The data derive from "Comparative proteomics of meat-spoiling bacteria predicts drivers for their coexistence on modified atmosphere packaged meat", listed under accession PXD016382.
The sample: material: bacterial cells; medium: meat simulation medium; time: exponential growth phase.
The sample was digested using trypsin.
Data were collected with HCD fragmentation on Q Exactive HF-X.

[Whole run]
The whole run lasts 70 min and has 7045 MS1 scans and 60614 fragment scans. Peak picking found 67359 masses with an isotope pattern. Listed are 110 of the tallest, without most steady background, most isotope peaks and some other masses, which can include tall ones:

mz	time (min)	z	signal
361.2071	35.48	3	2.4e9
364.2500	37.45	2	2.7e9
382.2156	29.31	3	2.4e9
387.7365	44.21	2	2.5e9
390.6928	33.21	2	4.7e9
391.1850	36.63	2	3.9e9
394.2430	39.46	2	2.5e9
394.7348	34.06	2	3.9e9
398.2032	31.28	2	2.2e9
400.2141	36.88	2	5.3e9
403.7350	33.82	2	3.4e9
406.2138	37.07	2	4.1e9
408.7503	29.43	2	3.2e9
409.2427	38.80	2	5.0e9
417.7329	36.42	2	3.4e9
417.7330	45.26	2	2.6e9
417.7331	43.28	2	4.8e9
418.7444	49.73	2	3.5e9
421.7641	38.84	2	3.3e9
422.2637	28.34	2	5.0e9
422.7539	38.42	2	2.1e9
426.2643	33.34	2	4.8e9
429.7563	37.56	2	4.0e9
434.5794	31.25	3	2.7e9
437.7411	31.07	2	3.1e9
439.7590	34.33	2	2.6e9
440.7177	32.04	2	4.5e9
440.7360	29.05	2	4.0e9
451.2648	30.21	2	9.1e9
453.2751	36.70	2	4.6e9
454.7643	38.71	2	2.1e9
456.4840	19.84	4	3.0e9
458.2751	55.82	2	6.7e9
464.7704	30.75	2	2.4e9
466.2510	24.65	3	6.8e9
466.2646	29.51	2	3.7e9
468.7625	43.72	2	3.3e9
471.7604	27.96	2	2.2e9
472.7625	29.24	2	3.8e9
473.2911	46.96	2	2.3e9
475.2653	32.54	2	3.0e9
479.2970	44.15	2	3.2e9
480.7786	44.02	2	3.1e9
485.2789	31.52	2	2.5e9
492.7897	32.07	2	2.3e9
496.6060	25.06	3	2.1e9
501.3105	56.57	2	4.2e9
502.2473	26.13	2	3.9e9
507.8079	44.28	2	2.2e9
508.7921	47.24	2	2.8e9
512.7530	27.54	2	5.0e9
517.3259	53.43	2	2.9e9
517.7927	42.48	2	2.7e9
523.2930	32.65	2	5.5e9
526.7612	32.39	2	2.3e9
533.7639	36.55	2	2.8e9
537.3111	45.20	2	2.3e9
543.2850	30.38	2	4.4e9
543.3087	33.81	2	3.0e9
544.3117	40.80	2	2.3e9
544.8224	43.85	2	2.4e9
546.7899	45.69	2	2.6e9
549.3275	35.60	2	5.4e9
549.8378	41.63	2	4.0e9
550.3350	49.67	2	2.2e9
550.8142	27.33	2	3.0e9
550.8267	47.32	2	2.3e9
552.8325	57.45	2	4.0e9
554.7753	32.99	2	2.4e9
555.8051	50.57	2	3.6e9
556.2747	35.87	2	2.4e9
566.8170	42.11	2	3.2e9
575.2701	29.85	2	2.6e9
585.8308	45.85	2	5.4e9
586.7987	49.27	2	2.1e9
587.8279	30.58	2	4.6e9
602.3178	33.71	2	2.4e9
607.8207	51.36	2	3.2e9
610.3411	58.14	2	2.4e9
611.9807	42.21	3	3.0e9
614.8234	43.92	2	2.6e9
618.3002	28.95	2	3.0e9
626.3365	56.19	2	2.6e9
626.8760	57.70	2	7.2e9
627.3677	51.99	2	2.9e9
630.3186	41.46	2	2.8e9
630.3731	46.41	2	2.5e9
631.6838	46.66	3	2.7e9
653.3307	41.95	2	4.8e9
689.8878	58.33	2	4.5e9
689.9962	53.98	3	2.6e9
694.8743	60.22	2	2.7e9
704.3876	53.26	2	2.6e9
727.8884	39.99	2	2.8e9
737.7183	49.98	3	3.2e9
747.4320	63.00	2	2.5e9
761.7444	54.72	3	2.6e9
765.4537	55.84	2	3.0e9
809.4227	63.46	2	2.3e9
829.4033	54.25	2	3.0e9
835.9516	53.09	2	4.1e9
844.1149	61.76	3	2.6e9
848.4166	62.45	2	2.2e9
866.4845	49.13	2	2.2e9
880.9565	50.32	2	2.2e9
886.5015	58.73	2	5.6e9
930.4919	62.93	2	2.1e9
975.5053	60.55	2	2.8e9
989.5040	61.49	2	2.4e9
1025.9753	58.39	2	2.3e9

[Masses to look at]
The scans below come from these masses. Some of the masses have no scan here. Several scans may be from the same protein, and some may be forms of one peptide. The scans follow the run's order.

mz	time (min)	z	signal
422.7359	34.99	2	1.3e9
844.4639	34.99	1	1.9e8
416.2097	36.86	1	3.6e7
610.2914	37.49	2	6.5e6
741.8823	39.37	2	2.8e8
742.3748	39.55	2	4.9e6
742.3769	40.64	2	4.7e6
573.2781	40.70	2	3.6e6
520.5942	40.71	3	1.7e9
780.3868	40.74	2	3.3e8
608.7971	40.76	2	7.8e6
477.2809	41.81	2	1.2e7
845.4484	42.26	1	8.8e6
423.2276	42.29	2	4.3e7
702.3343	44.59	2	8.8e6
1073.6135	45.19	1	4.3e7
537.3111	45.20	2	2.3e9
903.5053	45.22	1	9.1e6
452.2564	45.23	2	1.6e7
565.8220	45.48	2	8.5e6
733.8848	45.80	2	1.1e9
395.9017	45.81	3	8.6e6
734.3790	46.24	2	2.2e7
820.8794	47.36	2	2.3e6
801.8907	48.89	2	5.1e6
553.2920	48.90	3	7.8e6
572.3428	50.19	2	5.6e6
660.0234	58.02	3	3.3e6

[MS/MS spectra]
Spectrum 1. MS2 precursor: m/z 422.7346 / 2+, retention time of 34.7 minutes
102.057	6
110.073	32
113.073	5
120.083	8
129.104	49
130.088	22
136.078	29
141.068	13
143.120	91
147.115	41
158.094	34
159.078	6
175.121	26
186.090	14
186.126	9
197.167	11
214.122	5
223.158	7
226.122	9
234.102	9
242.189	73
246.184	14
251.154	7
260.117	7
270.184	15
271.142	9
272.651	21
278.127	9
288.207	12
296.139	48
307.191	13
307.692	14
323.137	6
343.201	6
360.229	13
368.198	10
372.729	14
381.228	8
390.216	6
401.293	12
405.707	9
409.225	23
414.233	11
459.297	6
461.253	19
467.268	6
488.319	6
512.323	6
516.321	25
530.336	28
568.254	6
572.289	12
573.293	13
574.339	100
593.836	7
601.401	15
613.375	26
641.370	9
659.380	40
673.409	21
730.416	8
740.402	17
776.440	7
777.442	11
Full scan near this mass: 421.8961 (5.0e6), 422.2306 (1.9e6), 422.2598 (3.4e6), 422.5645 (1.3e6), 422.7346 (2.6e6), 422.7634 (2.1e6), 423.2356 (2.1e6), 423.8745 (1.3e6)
Peptide: NAEEILR
Posterior probability: 95%
Lower-ranked matches: NAEELIR 5%
Annotated peaks, taking the likeliest candidate: imm. E 102.057 | a2+ 158.094 | y1+ 175.121 | b2+ 186.090 | y2+ 288.207 | y3+ 401.293 | y4-H2O+ 512.323 | y4+ 530.336 | y5-H2O+ 641.370 | y5+ 659.380 | y6+ 730.416

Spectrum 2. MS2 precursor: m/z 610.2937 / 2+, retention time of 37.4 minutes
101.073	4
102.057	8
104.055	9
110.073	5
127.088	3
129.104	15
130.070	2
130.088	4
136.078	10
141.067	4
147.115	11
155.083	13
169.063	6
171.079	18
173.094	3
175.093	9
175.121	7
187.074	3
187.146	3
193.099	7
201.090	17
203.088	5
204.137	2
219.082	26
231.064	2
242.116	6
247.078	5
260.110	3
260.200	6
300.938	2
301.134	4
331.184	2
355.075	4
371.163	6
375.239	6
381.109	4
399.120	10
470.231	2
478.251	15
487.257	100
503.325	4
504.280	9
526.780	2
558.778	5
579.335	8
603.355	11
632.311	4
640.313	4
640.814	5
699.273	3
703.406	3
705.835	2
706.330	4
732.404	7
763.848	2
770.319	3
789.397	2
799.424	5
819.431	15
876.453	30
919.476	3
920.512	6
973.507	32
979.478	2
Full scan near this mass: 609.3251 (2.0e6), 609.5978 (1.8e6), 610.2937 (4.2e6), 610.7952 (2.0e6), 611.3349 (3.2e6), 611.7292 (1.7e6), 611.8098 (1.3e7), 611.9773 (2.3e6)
Peptide: DMPGSEVETVR
Posterior probability: 99%
Annotated peaks: imm. E 102.057 | imm. M 104.055 | int(PG-CO) 127.088 | int(PG) 155.083 | y1+ 175.121 | a2+ 219.082 | int(PGS) 242.116 | b2+ 247.078 | int(PGSE) 371.163 | y3+ 375.239 | int(PGSEV) 470.231 | y9-H2O++ 478.251 | y9++ 487.257 | y4+ 504.280 | y5+ 603.355 | y6+ 732.404 | y7+ 819.431 | y8+ 876.453 | y9+ 973.507

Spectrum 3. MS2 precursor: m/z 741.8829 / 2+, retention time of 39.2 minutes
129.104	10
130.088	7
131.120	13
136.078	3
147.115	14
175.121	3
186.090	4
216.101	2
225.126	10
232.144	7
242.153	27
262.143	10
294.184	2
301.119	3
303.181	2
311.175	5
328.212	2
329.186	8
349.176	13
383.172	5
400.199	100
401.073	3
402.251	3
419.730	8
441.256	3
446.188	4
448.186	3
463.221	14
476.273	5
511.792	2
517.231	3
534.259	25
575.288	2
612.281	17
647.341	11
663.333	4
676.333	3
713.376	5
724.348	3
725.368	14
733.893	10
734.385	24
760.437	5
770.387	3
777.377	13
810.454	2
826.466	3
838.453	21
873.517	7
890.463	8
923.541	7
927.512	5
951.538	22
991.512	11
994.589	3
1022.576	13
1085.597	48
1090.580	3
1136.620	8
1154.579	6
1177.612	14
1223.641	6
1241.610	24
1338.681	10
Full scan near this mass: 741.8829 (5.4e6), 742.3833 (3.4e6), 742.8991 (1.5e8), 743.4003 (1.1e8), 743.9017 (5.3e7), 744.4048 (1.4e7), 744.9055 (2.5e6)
Peptide: IQSYTINNM[Oxidation]GIGR
Posterior probability: 99%
Annotated peaks: imm. Y 136.078 | y1+ 175.121 | b2-NH3+ 225.126 | y2+ 232.144 | b2+ 242.153 | b3-H2O+ 311.175 | b3+ 329.186 | y4+ 402.251 | b5-H2O+ 575.288 | y6+ 663.333 | y12-H2O++ 676.333 | y7-CH4SO+ 713.376 | y7+ 777.377 | y8-CH4SO+ 826.466 | y8+ 890.463 | y9-CH4SO+ 927.512 | y9+ 991.512 | y10-CH4SO+ 1090.580 | y10+ 1154.579 | y11-CH4SO+ 1177.612 | y11+ 1241.610

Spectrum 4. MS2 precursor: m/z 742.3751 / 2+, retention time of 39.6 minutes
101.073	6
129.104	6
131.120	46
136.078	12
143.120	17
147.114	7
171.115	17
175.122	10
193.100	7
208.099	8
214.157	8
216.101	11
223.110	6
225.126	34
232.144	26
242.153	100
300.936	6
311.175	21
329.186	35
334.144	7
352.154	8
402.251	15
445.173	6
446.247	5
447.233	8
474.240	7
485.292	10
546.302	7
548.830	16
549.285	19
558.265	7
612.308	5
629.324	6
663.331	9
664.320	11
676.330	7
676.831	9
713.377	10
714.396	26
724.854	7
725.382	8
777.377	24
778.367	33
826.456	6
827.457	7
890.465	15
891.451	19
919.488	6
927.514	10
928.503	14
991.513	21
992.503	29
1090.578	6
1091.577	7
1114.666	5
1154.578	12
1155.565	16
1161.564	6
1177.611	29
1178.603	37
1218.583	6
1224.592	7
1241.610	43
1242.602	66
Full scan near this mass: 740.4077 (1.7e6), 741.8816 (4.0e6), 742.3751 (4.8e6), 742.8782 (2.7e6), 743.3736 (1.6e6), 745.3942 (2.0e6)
Against scan 3, this peptide measures about 0.98 Da heavier. Shared peaks include scan 3's b2+, b3+, y1+, y2+ and y4+. Shifted by that mass: scan 3's y6+ to 664.320, y7+ to 778.367, y8+ to 891.451, y9+ to 992.503, y10+ to 1155.565.
Peptide: IQSYTINN[Deamidated]M[Oxidation]GIGR
Posterior probability: 65%
Lower-ranked matches: IQSYTIN[Deamidated]NM[Oxidation]GIGR 25%
Annotated peaks, taking the likeliest candidate: imm. Q 101.073 | imm. Y 136.078 | int(GI-CO) 143.120 | int(GI) 171.115 | y1+ 175.122 | a2+ 214.157 | int(QS) 216.101 | b2-NH3+ 225.126 | y2+ 232.144 | b2+ 242.153 | b3-H2O+ 311.175 | b3+ 329.186 | int(SYT-H2O) 334.144 | int(SYT) 352.154 | y4+ 402.251 | b4-H2O+ 474.240 | y5-CH4SO+ 485.292 | y5+ 549.285 | y6+ 664.320 | y12-H2O++ 676.831 | y7+ 778.367 | y8+ 891.451 | y9-CH4SO+ 928.503 | y9+ 992.503 | y10+ 1155.565 | y11-CH4SO+ 1178.603 | y11-H2O+ 1224.592 | y11+ 1242.602

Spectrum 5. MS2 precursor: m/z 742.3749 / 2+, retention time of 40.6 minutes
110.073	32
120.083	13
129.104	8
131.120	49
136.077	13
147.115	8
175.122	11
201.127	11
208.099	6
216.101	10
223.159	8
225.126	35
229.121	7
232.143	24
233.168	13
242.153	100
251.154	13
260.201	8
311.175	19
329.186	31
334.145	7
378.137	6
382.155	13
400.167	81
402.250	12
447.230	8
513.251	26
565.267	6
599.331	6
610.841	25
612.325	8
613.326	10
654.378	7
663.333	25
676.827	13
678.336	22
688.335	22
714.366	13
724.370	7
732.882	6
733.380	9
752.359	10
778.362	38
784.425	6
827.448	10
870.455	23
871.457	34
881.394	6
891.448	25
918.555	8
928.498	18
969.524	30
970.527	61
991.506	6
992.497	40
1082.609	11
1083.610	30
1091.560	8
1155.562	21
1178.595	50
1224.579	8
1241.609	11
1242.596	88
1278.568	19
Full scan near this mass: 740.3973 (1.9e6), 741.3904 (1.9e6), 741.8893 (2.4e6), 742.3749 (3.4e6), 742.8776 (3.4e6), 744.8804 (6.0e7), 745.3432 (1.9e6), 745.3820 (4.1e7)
Against scan 3, this peptide measures about 0.98 Da heavier. The peaks in common include that scan's b2+, b3+, y1+, y2+, y4+ and y6+. Moved by the same mass: scan 3's y7+ to 778.362, y8+ to 891.448, y9+ to 992.497, y10+ to 1155.562, y11+ to 1242.596.
Peptide: IQSYTIN[Deamidated]NM[Oxidation]GIGR
Posterior probability: 98%
Annotated peaks: imm. Y 136.077 | y1+ 175.122 | b2-NH3+ 225.126 | y2+ 232.143 | b2+ 242.153 | b3-H2O+ 311.175 | b3+ 329.186 | y4+ 402.250 | y6-CH4SO+ 599.331 | y6+ 663.333 | y12-H2O++ 676.827 | y7-CH4SO+ 714.366 | y7+ 778.362 | y8-CH4SO+ 827.448 | y8+ 891.448 | y9-CH4SO+ 928.498 | y9+ 992.497 | y10-CH4SO+ 1091.560 | y10+ 1155.562 | y11-CH4SO+ 1178.595 | y11-H2O+ 1224.579 | y11+ 1242.596

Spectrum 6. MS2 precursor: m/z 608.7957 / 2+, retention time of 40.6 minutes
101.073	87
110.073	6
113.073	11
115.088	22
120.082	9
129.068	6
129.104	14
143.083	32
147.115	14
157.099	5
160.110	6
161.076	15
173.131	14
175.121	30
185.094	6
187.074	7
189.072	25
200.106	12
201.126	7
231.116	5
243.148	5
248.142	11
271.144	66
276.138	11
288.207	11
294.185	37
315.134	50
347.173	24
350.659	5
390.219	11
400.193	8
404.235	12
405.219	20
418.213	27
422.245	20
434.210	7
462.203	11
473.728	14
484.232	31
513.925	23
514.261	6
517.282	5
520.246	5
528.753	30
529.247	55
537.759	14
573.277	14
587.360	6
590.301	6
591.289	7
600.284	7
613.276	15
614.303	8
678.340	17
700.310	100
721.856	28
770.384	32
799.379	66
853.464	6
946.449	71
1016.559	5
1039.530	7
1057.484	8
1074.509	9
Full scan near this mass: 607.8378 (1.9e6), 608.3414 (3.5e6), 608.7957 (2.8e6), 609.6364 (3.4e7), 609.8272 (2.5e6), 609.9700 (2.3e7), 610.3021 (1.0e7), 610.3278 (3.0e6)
Peptide: AAQFVSEHGDR
Posterior probability: 99%
Annotated peaks: imm. Q 101.073 | imm. H 110.073 | a2+ 115.088 | imm. F 120.082 | b2+ 143.083 | y1+ 175.121 | int(AQ) 200.106 | a3+ 243.148 | int(QF-CO) 248.142 | b3+ 271.144 | int(QF) 276.138 | y3+ 347.173 | y6++ 350.659 | a4+ 390.219 | y7++ 400.193 | b4+ 418.213 | y8++ 473.728 | y4+ 484.232 | b5+ 517.282 | y9-H2O++ 528.753 | y9-NH3++ 529.247 | y9++ 537.759 | y10++ 573.277 | prec-NH3++ 600.284 | y5+ 613.276 | y6+ 700.310 | y7+ 799.379 | y8+ 946.449 | y9-NH3+ 1057.484 | y9+ 1074.509

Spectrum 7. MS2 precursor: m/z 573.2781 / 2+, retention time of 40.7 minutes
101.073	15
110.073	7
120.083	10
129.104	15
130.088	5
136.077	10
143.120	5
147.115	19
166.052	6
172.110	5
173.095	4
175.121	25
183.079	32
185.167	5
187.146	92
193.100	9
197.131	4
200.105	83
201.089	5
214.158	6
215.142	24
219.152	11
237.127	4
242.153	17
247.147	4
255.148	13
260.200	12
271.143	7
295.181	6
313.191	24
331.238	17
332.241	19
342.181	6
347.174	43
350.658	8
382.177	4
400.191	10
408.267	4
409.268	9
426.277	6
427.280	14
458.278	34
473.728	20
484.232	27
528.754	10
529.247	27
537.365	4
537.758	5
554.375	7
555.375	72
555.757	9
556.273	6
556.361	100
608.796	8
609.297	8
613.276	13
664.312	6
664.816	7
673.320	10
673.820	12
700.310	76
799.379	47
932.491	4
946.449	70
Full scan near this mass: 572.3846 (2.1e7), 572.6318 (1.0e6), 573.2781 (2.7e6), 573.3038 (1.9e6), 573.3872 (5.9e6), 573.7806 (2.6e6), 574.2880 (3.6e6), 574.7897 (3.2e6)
Relative to scan 6, the neutral mass is about 71.04 Da lighter. Recurring here: scan 6's y1+, y4+, y5+, y6+, y6++, y8+, y8++ and y9++. Moved by the same mass: scan 6's b3+ to 200.105 (b2+ here), b4+ to 347.174 (b3+ here).
Peptide: AQFVSEHGDR
Posterior probability: 99%
Annotated peaks: imm. Q 101.073 | imm. H 110.073 | imm. F 120.083 | a2+ 172.110 | y1+ 175.121 | b2-NH3+ 183.079 | b2+ 200.105 | int(FV-CO) 219.152 | int(FV) 247.147 | b3+ 347.174 | y6++ 350.658 | b7++ 400.191 | y8++ 473.728 | y4+ 484.232 | y9-H2O++ 528.754 | y9-NH3++ 529.247 | y9++ 537.758 | y5+ 613.276 | y6+ 700.310 | b7+ 799.379 | y8+ 946.449

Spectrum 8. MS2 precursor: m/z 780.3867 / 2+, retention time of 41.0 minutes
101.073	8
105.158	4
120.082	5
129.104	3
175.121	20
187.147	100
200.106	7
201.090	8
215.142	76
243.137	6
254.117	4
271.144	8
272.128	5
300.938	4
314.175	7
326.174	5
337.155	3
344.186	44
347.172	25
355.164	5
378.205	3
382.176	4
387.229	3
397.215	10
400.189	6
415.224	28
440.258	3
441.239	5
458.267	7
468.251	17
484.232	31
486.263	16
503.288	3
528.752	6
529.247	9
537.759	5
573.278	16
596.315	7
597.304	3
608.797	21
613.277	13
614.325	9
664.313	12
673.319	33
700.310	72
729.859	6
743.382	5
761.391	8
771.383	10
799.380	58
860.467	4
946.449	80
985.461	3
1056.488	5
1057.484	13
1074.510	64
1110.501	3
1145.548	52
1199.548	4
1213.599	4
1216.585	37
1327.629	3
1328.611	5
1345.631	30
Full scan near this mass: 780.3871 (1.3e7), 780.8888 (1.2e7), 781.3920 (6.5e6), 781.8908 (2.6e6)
Compared with scan 6, this peptide measures about 343.18 Da heavier. The two peak together, so the shorter may have broken off the longer in the ion source. Shared peaks include that scan's y5+, y6+, y7+, y7++, y8+, y9+, y9++ and y10++. Shifted by that mass: that scan's b2+ to 486.263 (b5+ here), b3+ to 614.325 (b6+ here), b4+ to 761.391 (b7+ here), b5+ to 860.467 (b8+ here).
Peptide: TLEAAQFVSEHGDR
Posterior probability: 99%
Annotated peaks: imm. Q 101.073 | imm. F 120.082 | y1+ 175.121 | a2+ 187.147 | int(AQ) 200.106 | int(EA) 201.090 | b2+ 215.142 | int(LE) 243.137 | int(EAA-H2O) 254.117 | int(AAQ) 271.144 | int(EAA) 272.128 | int(LEA) 314.175 | b3-H2O+ 326.174 | b3+ 344.186 | y3+ 347.172 | a4+ 387.229 | b4-H2O+ 397.215 | y7++ 400.189 | b4+ 415.224 | a5+ 458.267 | b5-H2O+ 468.251 | y4+ 484.232 | b5+ 486.263 | y9-H2O++ 528.752 | y9-NH3++ 529.247 | y9++ 537.759 | y10++ 573.278 | b6-H2O+ 596.315 | y11++ 608.797 | y5+ 613.277 | b6+ 614.325 | y12-H2O++ 664.313 | y12++ 673.319 | y6+ 700.310 | y13++ 729.859 | b7-H2O+ 743.382 | b7+ 761.391 | prec-H2O++ 771.383 | y7+ 799.380 | b8+ 860.467 | y8+ 946.449 | y9-NH3+ 1057.484 | y9+ 1074.510 | y10+ 1145.548 | b11+ 1213.599 | y11+ 1216.585 | y12-H2O+ 1327.629 | y12-NH3+ 1328.611 | y12+ 1345.631

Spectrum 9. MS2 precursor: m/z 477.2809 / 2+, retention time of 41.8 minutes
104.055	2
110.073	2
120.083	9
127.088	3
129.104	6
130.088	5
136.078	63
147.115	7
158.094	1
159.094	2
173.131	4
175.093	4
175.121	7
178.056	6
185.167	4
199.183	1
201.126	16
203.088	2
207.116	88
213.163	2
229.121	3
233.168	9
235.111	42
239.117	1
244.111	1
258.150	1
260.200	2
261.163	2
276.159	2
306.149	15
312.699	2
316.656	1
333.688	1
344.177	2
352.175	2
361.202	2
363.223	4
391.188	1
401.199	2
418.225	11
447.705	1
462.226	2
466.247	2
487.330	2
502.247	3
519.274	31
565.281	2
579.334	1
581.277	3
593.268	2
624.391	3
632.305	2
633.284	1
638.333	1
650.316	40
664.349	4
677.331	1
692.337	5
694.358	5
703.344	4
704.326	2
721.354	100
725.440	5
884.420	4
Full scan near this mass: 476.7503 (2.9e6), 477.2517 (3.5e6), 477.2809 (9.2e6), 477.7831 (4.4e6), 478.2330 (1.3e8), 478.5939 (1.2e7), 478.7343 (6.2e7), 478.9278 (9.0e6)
Peptide: DLTHNLLK
Posterior probability: 90%
Annotated peaks: imm. H 110.073 | y1-H2O+ 129.104 | y1-NH3+ 130.088 | y1+ 147.115 | a2+ 201.126 | b2+ 229.121 | y2+ 260.200 | y5++ 312.699 | y6++ 363.223 | y4+ 487.330 | b5+ 581.277 | y5+ 624.391 | b6-NH3+ 677.331 | b6+ 694.358 | y6+ 725.440
Likely interfering peptide: AYAMTGWR [z=2] - y1+ 175.121 | b2+ 235.111 | b3+ 306.149 | y2+ 361.202 | y3+ 418.225 | y4+ 519.274 | y5+ 650.316 | y6+ 721.354 | y7+ 884.420

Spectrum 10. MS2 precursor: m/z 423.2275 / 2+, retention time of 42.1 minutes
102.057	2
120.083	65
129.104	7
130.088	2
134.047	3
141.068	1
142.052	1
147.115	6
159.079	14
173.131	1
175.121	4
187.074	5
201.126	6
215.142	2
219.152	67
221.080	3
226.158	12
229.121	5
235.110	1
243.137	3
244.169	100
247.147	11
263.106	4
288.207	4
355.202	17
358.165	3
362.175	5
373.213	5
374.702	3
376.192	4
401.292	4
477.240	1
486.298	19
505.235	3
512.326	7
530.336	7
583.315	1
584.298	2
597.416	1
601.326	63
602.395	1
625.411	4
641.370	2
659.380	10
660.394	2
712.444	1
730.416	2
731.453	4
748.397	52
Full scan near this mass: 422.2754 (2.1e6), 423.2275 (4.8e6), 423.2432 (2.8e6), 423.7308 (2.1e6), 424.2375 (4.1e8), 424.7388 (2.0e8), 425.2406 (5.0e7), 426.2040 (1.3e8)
Relative to scan 1, this peptide measures about 0.99 Da heavier. The peaks in common include scan 1's y1+, y2+, y3+, y4+, y5+ and y6+. Moved by the same mass: scan 1's b2+ to 187.074.
Peptide: N[Deamidated]AEEILR
Posterior probability: 90%
Annotated peaks: imm. E 102.057 | a2+ 159.079 | y1+ 175.121 | b2+ 187.074 | y2+ 288.207 | y3+ 401.292 | y4-H2O+ 512.326 | y4+ 530.336 | y5-H2O+ 641.370 | y5+ 659.380 | y6+ 730.416

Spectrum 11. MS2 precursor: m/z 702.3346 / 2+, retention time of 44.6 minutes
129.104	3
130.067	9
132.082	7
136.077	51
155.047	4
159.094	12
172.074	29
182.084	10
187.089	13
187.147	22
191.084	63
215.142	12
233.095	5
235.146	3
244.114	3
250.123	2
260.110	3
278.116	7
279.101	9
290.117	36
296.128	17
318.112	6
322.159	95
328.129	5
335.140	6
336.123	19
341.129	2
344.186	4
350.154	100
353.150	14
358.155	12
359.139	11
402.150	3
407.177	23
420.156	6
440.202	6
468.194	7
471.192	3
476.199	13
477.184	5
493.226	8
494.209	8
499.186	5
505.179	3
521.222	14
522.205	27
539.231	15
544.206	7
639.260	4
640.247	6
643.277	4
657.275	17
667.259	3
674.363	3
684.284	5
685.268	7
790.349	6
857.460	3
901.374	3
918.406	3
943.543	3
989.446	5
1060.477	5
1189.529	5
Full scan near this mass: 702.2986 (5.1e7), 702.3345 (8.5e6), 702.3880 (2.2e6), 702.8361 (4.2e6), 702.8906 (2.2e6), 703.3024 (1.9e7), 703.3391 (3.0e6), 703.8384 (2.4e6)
Against scan 8, the neutral mass is about 156.10 Da lighter. Recurring here: scan 8's b2+ and b3+. Moved by the same mass: that scan's y4+ to 328.129 (y3+ here), y6+ to 544.206 (y5+ here), y7+ to 643.277 (y6+ here), y8+ to 790.349 (y7+ here), y9+ to 918.406 (y8+ here).
Peptide: TLEAAQFVSEHGD
Posterior probability: 90%
Annotated peaks: a2+ 187.147 | b2+ 215.142 | y3+ 328.129 | b3+ 344.186 | y5+ 544.206 | y6+ 643.277 | y7+ 790.349 | y8-NH3+ 901.374 | y8+ 918.406 | y9+ 989.446 | y10+ 1060.477 | y11+ 1189.529

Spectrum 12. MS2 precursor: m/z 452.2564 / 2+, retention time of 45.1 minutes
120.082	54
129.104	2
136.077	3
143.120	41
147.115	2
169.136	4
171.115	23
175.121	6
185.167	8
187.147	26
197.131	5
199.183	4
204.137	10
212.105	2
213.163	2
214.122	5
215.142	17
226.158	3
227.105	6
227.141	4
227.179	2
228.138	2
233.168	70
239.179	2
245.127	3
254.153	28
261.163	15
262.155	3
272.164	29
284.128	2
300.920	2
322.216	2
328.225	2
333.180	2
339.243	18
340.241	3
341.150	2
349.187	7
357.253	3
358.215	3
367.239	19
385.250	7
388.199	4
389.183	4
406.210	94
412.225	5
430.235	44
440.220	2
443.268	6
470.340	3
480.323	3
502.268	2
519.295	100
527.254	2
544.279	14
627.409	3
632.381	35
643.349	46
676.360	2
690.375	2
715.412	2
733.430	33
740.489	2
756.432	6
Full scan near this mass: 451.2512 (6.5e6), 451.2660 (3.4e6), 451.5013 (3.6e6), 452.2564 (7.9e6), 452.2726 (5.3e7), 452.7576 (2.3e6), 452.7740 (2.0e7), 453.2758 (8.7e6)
Peptide: FIVNPEGK
Posterior probability: 99%
Annotated peaks: imm. F 120.082 | y1-H2O+ 129.104 | y1+ 147.115 | y2+ 204.137 | a2+ 233.168 | b2+ 261.163 | int(PEG) 284.128 | y3+ 333.180 | int(NPE) 341.150 | y4-H2O+ 412.225 | y4+ 430.235 | int(VNPE) 440.220 | y5-NH3+ 527.254 | y5+ 544.279 | y6+ 643.349 | y7+ 756.432

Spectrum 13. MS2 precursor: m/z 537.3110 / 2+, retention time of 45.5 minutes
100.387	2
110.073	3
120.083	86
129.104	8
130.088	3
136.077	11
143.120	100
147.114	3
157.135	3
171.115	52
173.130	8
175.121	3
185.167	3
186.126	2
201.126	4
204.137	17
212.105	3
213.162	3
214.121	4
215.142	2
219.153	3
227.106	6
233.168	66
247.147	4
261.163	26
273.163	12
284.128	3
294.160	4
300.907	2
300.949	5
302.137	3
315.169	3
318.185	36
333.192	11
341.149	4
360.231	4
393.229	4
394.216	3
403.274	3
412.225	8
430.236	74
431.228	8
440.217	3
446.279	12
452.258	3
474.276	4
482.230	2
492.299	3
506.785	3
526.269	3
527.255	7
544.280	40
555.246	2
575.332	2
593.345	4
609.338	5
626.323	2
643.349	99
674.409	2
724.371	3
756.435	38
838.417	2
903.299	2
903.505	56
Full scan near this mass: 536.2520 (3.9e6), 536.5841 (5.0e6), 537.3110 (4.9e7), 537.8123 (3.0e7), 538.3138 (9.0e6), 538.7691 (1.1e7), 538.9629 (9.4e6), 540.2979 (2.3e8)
Compared with scan 12, the neutral mass is about 170.11 Da heavier. The two peak together, so the shorter may have broken off the longer in the ion source. Shared peaks include scan 12's y1+, y2+, y4+, y5+, y6+ and y7+.
Peptide: AVFIVNPEGK
Posterior probability: 99%
Annotated peaks: imm. F 120.083 | y1-H2O+ 129.104 | y1-NH3+ 130.088 | a2+ 143.120 | y1+ 147.114 | b2+ 171.115 | int(IV-CO) 185.167 | y2-H2O+ 186.126 | y2+ 204.137 | int(NP) 212.105 | int(IV) 213.162 | int(VN) 214.121 | int(VF-CO) 219.153 | int(PE) 227.106 | int(FI-CO) 233.168 | int(VF) 247.147 | int(FI) 261.163 | int(PEG) 284.128 | y3-H2O+ 315.169 | b3+ 318.185 | int(NPE) 341.149 | int(VFI) 360.231 | y4-H2O+ 412.225 | y4+ 430.236 | int(VNPE) 440.217 | y8++ 452.258 | int(FIVN) 474.276 | y5-H2O+ 526.269 | y5-NH3+ 527.255 | y5+ 544.280 | y6-NH3+ 626.323 | y6+ 643.349 | y7+ 756.435 | y8+ 903.505

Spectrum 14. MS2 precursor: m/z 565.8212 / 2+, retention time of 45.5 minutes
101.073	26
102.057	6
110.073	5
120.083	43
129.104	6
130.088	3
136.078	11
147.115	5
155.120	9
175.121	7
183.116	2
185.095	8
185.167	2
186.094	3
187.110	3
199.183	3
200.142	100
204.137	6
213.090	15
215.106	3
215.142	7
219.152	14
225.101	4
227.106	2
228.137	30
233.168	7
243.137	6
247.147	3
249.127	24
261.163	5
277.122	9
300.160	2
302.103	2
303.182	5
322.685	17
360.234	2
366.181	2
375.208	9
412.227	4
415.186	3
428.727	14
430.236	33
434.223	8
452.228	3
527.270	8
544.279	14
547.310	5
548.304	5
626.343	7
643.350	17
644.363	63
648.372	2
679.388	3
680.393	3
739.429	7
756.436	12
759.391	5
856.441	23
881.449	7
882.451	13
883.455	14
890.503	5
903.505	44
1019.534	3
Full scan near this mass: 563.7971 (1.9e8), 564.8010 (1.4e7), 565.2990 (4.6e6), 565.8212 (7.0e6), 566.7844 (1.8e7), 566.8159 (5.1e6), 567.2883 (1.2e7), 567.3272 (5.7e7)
Compared with scan 13, the neutral mass is about 57.02 Da heavier. The peaks in common include scan 13's y1+, y2+, y4+, y5+, y6+, y7+ and y8+. Moved by the same mass: that scan's b2+ to 228.137, b3+ to 375.208.
Peptide: [Carbamidomethyl]-AVFIVNPEGK
Posterior probability: 65%
Annotated peaks: a1+ 101.073 | imm. E 102.057 | imm. F 120.083 | y1-H2O+ 129.104 | y1-NH3+ 130.088 | y1+ 147.115 | y2-NH3+ 187.110 | a2+ 200.142 | y2+ 204.137 | int(VF-CO) 219.152 | int(PE) 227.106 | b2+ 228.137 | int(FI-CO) 233.168 | int(VF) 247.147 | int(FI) 261.163 | int(VFI) 360.234 | b3+ 375.208 | y4-H2O+ 412.227 | y4+ 430.236 | y5+ 544.279 | y6+ 643.350 | y7+ 756.436 | y8+ 903.505

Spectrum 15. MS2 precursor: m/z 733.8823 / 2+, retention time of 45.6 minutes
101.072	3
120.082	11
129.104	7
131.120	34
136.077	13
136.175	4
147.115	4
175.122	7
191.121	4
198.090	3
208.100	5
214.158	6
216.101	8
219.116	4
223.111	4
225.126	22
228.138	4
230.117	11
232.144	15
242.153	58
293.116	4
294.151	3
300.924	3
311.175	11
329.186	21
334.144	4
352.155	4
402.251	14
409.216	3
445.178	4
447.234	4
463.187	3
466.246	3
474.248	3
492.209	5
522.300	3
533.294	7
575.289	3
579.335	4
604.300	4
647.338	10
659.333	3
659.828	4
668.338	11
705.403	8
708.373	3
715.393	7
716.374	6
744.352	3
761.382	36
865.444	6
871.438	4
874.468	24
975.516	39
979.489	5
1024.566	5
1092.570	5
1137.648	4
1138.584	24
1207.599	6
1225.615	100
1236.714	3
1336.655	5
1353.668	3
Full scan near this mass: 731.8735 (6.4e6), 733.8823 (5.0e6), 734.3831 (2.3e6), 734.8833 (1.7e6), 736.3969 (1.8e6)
Relative to scan 3, this peptide measures about 16.00 Da lighter. Recurring here: that scan's b2+, b3+, y1+, y2+ and y4+. Shifted by that mass: that scan's y6+ to 647.338, y7+ to 761.382, y8+ to 874.468, y9+ to 975.516, y10+ to 1138.584.
Peptide: IQSYTINNMGIGR
Posterior probability: 99%
Annotated peaks: imm. Q 101.072 | imm. Y 136.077 | y1+ 175.122 | int(QS-H2O) 198.090 | a2+ 214.158 | int(QS) 216.101 | b2-NH3+ 225.126 | int(IN) 228.138 | y2+ 232.144 | b2+ 242.153 | b3-H2O+ 311.175 | b3+ 329.186 | int(SYT-H2O) 334.144 | int(SYT) 352.155 | y4+ 402.251 | y5+ 533.294 | b5-H2O+ 575.289 | y11-H2O++ 604.300 | y6+ 647.338 | y12-H2O++ 668.338 | y7-NH3+ 744.352 | y7+ 761.382 | y8+ 874.468 | y9+ 975.516 | y10+ 1138.584 | y11-H2O+ 1207.599 | y11+ 1225.615 | y12-NH3+ 1336.655 | y12+ 1353.668

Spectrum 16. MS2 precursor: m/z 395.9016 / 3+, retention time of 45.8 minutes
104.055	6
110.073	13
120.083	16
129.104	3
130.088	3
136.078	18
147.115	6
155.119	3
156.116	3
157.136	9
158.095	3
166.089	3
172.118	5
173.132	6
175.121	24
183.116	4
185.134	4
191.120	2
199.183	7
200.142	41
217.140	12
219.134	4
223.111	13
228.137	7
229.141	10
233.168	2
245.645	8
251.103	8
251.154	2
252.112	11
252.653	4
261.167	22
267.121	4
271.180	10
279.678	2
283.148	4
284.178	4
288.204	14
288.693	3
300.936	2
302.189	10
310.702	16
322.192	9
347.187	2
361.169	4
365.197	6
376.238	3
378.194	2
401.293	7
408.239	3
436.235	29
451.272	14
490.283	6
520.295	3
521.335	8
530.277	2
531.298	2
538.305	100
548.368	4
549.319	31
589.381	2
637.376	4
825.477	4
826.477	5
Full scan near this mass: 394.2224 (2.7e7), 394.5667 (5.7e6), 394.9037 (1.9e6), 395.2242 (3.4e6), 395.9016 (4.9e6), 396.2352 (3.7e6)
Peptide: AIHNLVSYLR
Posterior probability: 99%
Annotated peaks: imm. H 110.073 | imm. Y 136.078 | a2+ 157.136 | y1-NH3+ 158.095 | y1+ 175.121 | int(NL-CO) 200.142 | int(SY-CO) 223.111 | int(NL) 228.137 | int(SY) 251.103 | int(IH) 251.154 | int(HN) 252.112 | y2-NH3+ 271.180 | y2+ 288.204 | b3+ 322.192 | int(IHN) 365.197 | a4+ 408.239 | b4+ 436.235 | y3+ 451.272 | y4-H2O+ 520.295 | y4+ 538.305 | b5+ 549.319 | y5+ 637.376

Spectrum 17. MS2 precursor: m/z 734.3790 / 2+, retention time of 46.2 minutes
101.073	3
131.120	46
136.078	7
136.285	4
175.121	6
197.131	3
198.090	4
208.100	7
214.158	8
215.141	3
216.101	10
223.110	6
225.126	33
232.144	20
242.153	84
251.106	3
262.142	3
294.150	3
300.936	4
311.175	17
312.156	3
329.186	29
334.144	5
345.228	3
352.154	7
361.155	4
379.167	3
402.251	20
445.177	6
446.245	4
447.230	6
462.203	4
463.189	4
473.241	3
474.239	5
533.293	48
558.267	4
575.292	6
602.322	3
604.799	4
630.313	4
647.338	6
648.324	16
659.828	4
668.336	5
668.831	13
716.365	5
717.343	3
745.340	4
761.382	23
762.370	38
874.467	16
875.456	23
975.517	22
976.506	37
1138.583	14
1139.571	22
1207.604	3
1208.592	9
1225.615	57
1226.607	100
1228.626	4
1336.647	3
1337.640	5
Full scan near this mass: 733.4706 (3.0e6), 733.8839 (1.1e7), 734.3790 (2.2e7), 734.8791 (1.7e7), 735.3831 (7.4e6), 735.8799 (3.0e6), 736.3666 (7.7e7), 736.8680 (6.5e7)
Relative to scan 15, the neutral mass is about 0.99 Da heavier. Shared peaks include that scan's b2+, b3+, y1+, y2+, y4+ and y5+. Shifted by that mass: scan 15's y6+ to 648.324, y7+ to 762.370, y8+ to 875.456, y9+ to 976.506, y10+ to 1139.571.
Peptide: IQSYTINN[Deamidated]MGIGR
Posterior probability: 75%
Lower-ranked matches: IQSYTIN[Deamidated]NMGIGR 25%
Annotated peaks, taking the likeliest candidate: imm. Q 101.073 | imm. Y 136.078 | y1+ 175.121 | int(TI-H2O) 197.131 | int(QS-H2O) 198.090 | a2+ 214.158 | int(TI) 215.141 | int(QS) 216.101 | int(SY-CO) 223.110 | b2-NH3+ 225.126 | y2+ 232.144 | b2+ 242.153 | int(SY) 251.106 | b3-H2O+ 311.175 | b3-NH3+ 312.156 | b3+ 329.186 | int(SYT-H2O) 334.144 | y3+ 345.228 | int(SYT) 352.154 | int(QSY-H2O) 361.155 | int(QSY) 379.167 | y4+ 402.251 | b4-H2O+ 474.239 | y5+ 533.293 | b5-H2O+ 575.292 | y11-H2O++ 604.799 | y6+ 648.324 | y12-H2O++ 668.831 | y7-NH3+ 745.340 | y7+ 762.370 | y8+ 875.456 | y9+ 976.506 | y10+ 1139.571 | y11-H2O+ 1208.592 | y11+ 1226.607 | y12-H2O+ 1336.647 | y12-NH3+ 1337.640

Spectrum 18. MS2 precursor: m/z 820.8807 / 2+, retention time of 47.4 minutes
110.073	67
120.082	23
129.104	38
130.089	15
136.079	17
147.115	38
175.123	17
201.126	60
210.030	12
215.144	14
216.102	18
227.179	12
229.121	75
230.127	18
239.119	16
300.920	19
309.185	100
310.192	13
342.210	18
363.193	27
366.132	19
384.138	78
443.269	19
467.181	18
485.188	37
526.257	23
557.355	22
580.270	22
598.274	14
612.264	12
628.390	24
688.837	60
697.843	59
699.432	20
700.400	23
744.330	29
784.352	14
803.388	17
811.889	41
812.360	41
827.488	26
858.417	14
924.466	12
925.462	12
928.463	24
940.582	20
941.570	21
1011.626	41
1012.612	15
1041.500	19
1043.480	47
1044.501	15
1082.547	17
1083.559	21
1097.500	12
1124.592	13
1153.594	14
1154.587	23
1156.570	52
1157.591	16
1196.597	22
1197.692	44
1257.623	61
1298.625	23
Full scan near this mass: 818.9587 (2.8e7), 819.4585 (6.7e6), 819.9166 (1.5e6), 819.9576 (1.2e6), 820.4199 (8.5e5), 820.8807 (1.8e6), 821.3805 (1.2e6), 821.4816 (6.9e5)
Peptide: DMHTIDAISMYSEK
Posterior probability: 99%
Annotated peaks: imm. H 110.073 | y1-H2O+ 129.104 | y1-NH3+ 130.089 | imm. Y 136.079 | y1+ 147.115 | y3+ 363.193 | b3-H2O+ 366.132 | b3+ 384.138 | b4-H2O+ 467.181 | b4+ 485.188 | y4+ 526.257 | b5+ 598.274 | y12-H2O++ 688.837 | y12++ 697.843 | y6+ 744.330 | prec-NH3++ 812.360 | y8+ 928.463 | y9+ 1043.480 | b10-H2O+ 1097.500 | y10+ 1156.570 | y11+ 1257.623

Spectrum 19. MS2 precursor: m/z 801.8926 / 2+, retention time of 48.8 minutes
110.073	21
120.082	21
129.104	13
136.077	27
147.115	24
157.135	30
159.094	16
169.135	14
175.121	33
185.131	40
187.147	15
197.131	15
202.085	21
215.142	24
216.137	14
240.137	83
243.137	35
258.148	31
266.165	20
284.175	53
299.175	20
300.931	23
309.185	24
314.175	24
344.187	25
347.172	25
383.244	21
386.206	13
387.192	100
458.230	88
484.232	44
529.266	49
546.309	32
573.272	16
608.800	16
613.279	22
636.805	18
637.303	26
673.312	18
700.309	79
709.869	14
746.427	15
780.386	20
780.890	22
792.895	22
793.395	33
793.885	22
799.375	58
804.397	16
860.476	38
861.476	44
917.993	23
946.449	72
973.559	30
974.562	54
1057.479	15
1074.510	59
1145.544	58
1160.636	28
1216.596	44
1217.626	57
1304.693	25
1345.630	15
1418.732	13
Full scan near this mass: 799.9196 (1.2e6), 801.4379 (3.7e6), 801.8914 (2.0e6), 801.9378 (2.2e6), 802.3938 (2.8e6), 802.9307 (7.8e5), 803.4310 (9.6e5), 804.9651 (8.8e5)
Against scan 8, this peptide measures about 43.01 Da heavier. The peaks in common include scan 8's y8+, y9+, y10+, y10++, y11+, y11++, y12+ and y12++. Shifted by that mass: that scan's b2+ to 258.148, b3+ to 387.192, b4+ to 458.230, b5+ to 529.266, b7+ to 804.397.
Peptide: [Carbamyl]-TLEAAQFVSEHGDR
Posterior probability: 90%
Annotated peaks: imm. H 110.073 | imm. F 120.082 | y1+ 175.121 | int(LE-CO) 215.142 | b2-H2O+ 240.137 | int(LE) 243.137 | b2+ 258.148 | int(LEA) 314.175 | y3+ 347.172 | b3+ 387.192 | b4+ 458.230 | y4+ 484.232 | b5+ 529.266 | y10++ 573.272 | y11++ 608.800 | y5+ 613.279 | y12++ 673.312 | y6+ 700.309 | y7+ 799.375 | b7+ 804.397 | y8+ 946.449 | y9-NH3+ 1057.479 | y9+ 1074.510 | y10+ 1145.544 | y11+ 1216.596 | y12+ 1345.630

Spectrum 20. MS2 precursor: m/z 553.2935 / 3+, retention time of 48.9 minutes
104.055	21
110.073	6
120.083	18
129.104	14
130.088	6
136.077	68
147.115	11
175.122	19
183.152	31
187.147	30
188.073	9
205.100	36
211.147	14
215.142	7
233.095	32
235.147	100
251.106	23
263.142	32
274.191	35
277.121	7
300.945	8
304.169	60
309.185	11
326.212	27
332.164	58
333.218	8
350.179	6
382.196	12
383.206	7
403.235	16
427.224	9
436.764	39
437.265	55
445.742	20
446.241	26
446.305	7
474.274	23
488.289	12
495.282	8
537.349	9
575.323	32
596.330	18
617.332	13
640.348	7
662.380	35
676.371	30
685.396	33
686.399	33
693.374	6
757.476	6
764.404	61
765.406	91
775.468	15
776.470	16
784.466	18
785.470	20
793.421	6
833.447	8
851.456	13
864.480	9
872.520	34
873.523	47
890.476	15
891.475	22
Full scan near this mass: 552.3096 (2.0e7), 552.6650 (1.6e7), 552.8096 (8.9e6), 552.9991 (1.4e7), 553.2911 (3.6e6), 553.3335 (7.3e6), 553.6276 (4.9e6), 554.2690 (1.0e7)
Peptide: MIHLTPSAMTTAIDR
Posterior probability: 90%
Annotated peaks: imm. M 104.055 | imm. H 110.073 | y1+ 175.122 | b3+ 382.196 | y3+ 403.235 | y4+ 474.274 | b4+ 495.282 | y5+ 575.323 | b5+ 596.330 | y6+ 676.371 | b8-H2O+ 833.447 | b8+ 851.456
Likely interfering peptide: KIAESVGVPLSEISVK [z=3] - y1+ 147.115 | y3+ 333.218 | y4+ 446.305 | y6+ 662.380 | b7+ 685.396 | y7+ 775.468 | b8+ 784.466 | y8+ 872.520

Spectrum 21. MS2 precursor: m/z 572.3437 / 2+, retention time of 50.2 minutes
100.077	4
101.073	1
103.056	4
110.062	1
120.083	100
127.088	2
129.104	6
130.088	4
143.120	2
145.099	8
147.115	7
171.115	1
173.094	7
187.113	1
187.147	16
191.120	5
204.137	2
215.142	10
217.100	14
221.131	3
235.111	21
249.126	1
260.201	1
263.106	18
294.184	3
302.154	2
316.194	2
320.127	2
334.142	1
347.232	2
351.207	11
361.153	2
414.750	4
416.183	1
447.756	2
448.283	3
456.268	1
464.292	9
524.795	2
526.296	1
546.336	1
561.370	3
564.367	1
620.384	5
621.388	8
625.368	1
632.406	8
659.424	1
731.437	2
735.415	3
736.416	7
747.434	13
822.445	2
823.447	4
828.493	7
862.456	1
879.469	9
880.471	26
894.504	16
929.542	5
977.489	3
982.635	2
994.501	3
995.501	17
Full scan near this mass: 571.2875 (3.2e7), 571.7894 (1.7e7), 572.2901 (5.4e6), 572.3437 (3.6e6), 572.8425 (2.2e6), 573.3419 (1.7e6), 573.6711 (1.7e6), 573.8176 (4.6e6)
Peptide: TITPSLDLVGK
Posterior probability: 80%
Annotated peaks: y1-H2O+ 129.104 | y1-NH3+ 130.088 | y1+ 147.115 | y2-NH3+ 187.113 | a2+ 187.147 | y2+ 204.137 | b2+ 215.142 | b3+ 316.194 | y8++ 414.750 | y9-H2O++ 456.268 | y7+ 731.437 | y8+ 828.493 | y9+ 929.542

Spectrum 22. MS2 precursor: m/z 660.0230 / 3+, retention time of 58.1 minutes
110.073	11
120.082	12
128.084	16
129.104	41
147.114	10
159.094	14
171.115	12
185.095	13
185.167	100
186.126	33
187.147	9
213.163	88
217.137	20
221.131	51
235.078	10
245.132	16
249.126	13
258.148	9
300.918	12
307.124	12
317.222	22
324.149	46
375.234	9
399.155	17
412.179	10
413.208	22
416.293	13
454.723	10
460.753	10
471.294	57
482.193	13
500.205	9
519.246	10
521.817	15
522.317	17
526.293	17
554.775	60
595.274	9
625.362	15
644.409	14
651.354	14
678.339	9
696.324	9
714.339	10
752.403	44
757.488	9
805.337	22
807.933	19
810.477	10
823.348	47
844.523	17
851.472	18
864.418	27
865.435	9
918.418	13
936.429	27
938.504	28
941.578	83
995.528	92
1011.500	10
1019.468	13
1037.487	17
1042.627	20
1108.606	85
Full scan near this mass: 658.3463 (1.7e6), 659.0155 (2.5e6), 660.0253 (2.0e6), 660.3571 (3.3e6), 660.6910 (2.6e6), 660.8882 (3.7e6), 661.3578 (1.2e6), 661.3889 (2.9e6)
Peptide: WHPGEDTITPSLDLVGKL
Posterior probability: 99%
Annotated peaks: imm. H 110.073 | imm. W 159.094 | y3+ 317.222 | b2+ 324.149 | int(PGED) 399.155 | b7++ 412.179 | int(PSLD) 413.208 | y4+ 416.293 | y9++ 471.294 | int(PGEDT) 500.205 | b9++ 519.246 | y10++ 521.817 | y10++ M+1 522.317 | int(PSLDL) 526.293 | int(PSLDLV) 625.362 | y6+ 644.409 | y7+ 757.488 | b7-H2O+ 805.337 | b7+ 823.348 | y8+ 844.523 | b8-H2O+ 918.418 | b8+ 936.429 | y9+ 941.578 | b9-H2O+ 1019.468 | b9+ 1037.487 | y10+ 1042.627

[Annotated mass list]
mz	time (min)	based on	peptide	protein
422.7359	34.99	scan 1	NAEEILR	Alkyl hydroperoxide reductase C (A0A9Q3SWQ0)
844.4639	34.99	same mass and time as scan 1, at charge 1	NAEEILR	Alkyl hydroperoxide reductase C (A0A9Q3SWQ0)
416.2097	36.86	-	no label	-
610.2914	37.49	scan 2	DMPGSEVETVR	MarR family transcriptional regulator (A0A9Q3SXR8)
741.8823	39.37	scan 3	IQSYTINNM[Oxidation]GIGR	Alkyl hydroperoxide reductase C (A0A9Q3SWQ0)
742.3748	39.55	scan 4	IQSYTINN[Deamidated]M[Oxidation]GIGR (site uncertain)	Alkyl hydroperoxide reductase C (A0A9Q3SWQ0)
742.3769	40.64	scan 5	IQSYTIN[Deamidated]NM[Oxidation]GIGR	Alkyl hydroperoxide reductase C (A0A9Q3SWQ0)
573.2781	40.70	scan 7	AQFVSEHGDR	Alkyl hydroperoxide reductase C (A0A9Q3SWQ0)
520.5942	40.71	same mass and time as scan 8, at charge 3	TLEAAQFVSEHGDR	Alkyl hydroperoxide reductase C (A0A9Q3SWQ0)
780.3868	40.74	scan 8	TLEAAQFVSEHGDR	Alkyl hydroperoxide reductase C (A0A9Q3SWQ0)
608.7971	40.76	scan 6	AAQFVSEHGDR	Alkyl hydroperoxide reductase C (A0A9Q3SWQ0)
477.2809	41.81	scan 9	DLTHNLLK	MarR family transcriptional regulator (A0A9Q3SXR8)
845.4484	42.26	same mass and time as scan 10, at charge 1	N[Deamidated]AEEILR	Alkyl hydroperoxide reductase C (A0A9Q3SWQ0)
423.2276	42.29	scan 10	N[Deamidated]AEEILR	Alkyl hydroperoxide reductase C (A0A9Q3SWQ0)
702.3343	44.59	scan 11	TLEAAQFVSEHGD	Alkyl hydroperoxide reductase C (A0A9Q3SWQ0)
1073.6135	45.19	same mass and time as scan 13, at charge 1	AVFIVNPEGK	Alkyl hydroperoxide reductase C (A0A9Q3SWQ0)
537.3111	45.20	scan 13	AVFIVNPEGK	Alkyl hydroperoxide reductase C (A0A9Q3SWQ0)
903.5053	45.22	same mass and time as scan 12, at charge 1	FIVNPEGK	Alkyl hydroperoxide reductase C (A0A9Q3SWQ0)
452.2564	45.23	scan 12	FIVNPEGK	Alkyl hydroperoxide reductase C (A0A9Q3SWQ0)
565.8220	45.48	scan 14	[Carbamidomethyl]-AVFIVNPEGK (uncertain)	Alkyl hydroperoxide reductase C (A0A9Q3SWQ0), if the peptide is right
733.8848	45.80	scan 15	IQSYTINNMGIGR	Alkyl hydroperoxide reductase C (A0A9Q3SWQ0)
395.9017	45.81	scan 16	AIHNLVSYLR	MarR family transcriptional regulator (A0A9Q3SXR8)
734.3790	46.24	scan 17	IQSYTINN[Deamidated]MGIGR (site uncertain)	Alkyl hydroperoxide reductase C (A0A9Q3SWQ0)
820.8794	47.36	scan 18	DMHTIDAISMYSEK	MarR family transcriptional regulator (A0A9Q3SXR8)
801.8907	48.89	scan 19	[Carbamyl]-TLEAAQFVSEHGDR	Alkyl hydroperoxide reductase C (A0A9Q3SWQ0)
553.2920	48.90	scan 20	MIHLTPSAMTTAIDR	MarR family transcriptional regulator (A0A9Q3SXR8)
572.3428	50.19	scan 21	TITPSLDLVGK (uncertain)	Alkyl hydroperoxide reductase C (A0A9Q3SWQ0), if the peptide is right
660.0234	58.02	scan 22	WHPGEDTITPSLDLVGKL	Alkyl hydroperoxide reductase C (A0A9Q3SWQ0)

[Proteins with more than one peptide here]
- Scans 1, 3, 4, 5, 6, 7, 8, 10, 11, 12, 13, 15, 17, 19 and 22: 9 peptides of Alkyl hydroperoxide reductase C (C122C_1995, A0A9Q3SWQ0). These scans cover residues 123-166 and 172-189 of its 189 residues. Scans 14 and 21 may belong here too.
- Scans 2, 9, 16, 18 and 20: 5 peptides of MarR family transcriptional regulator (C122C_0880, A0A9Q3SXR8). These scans cover residues 43-56, 64-78, 118-136 and 138-147 of its 159 residues.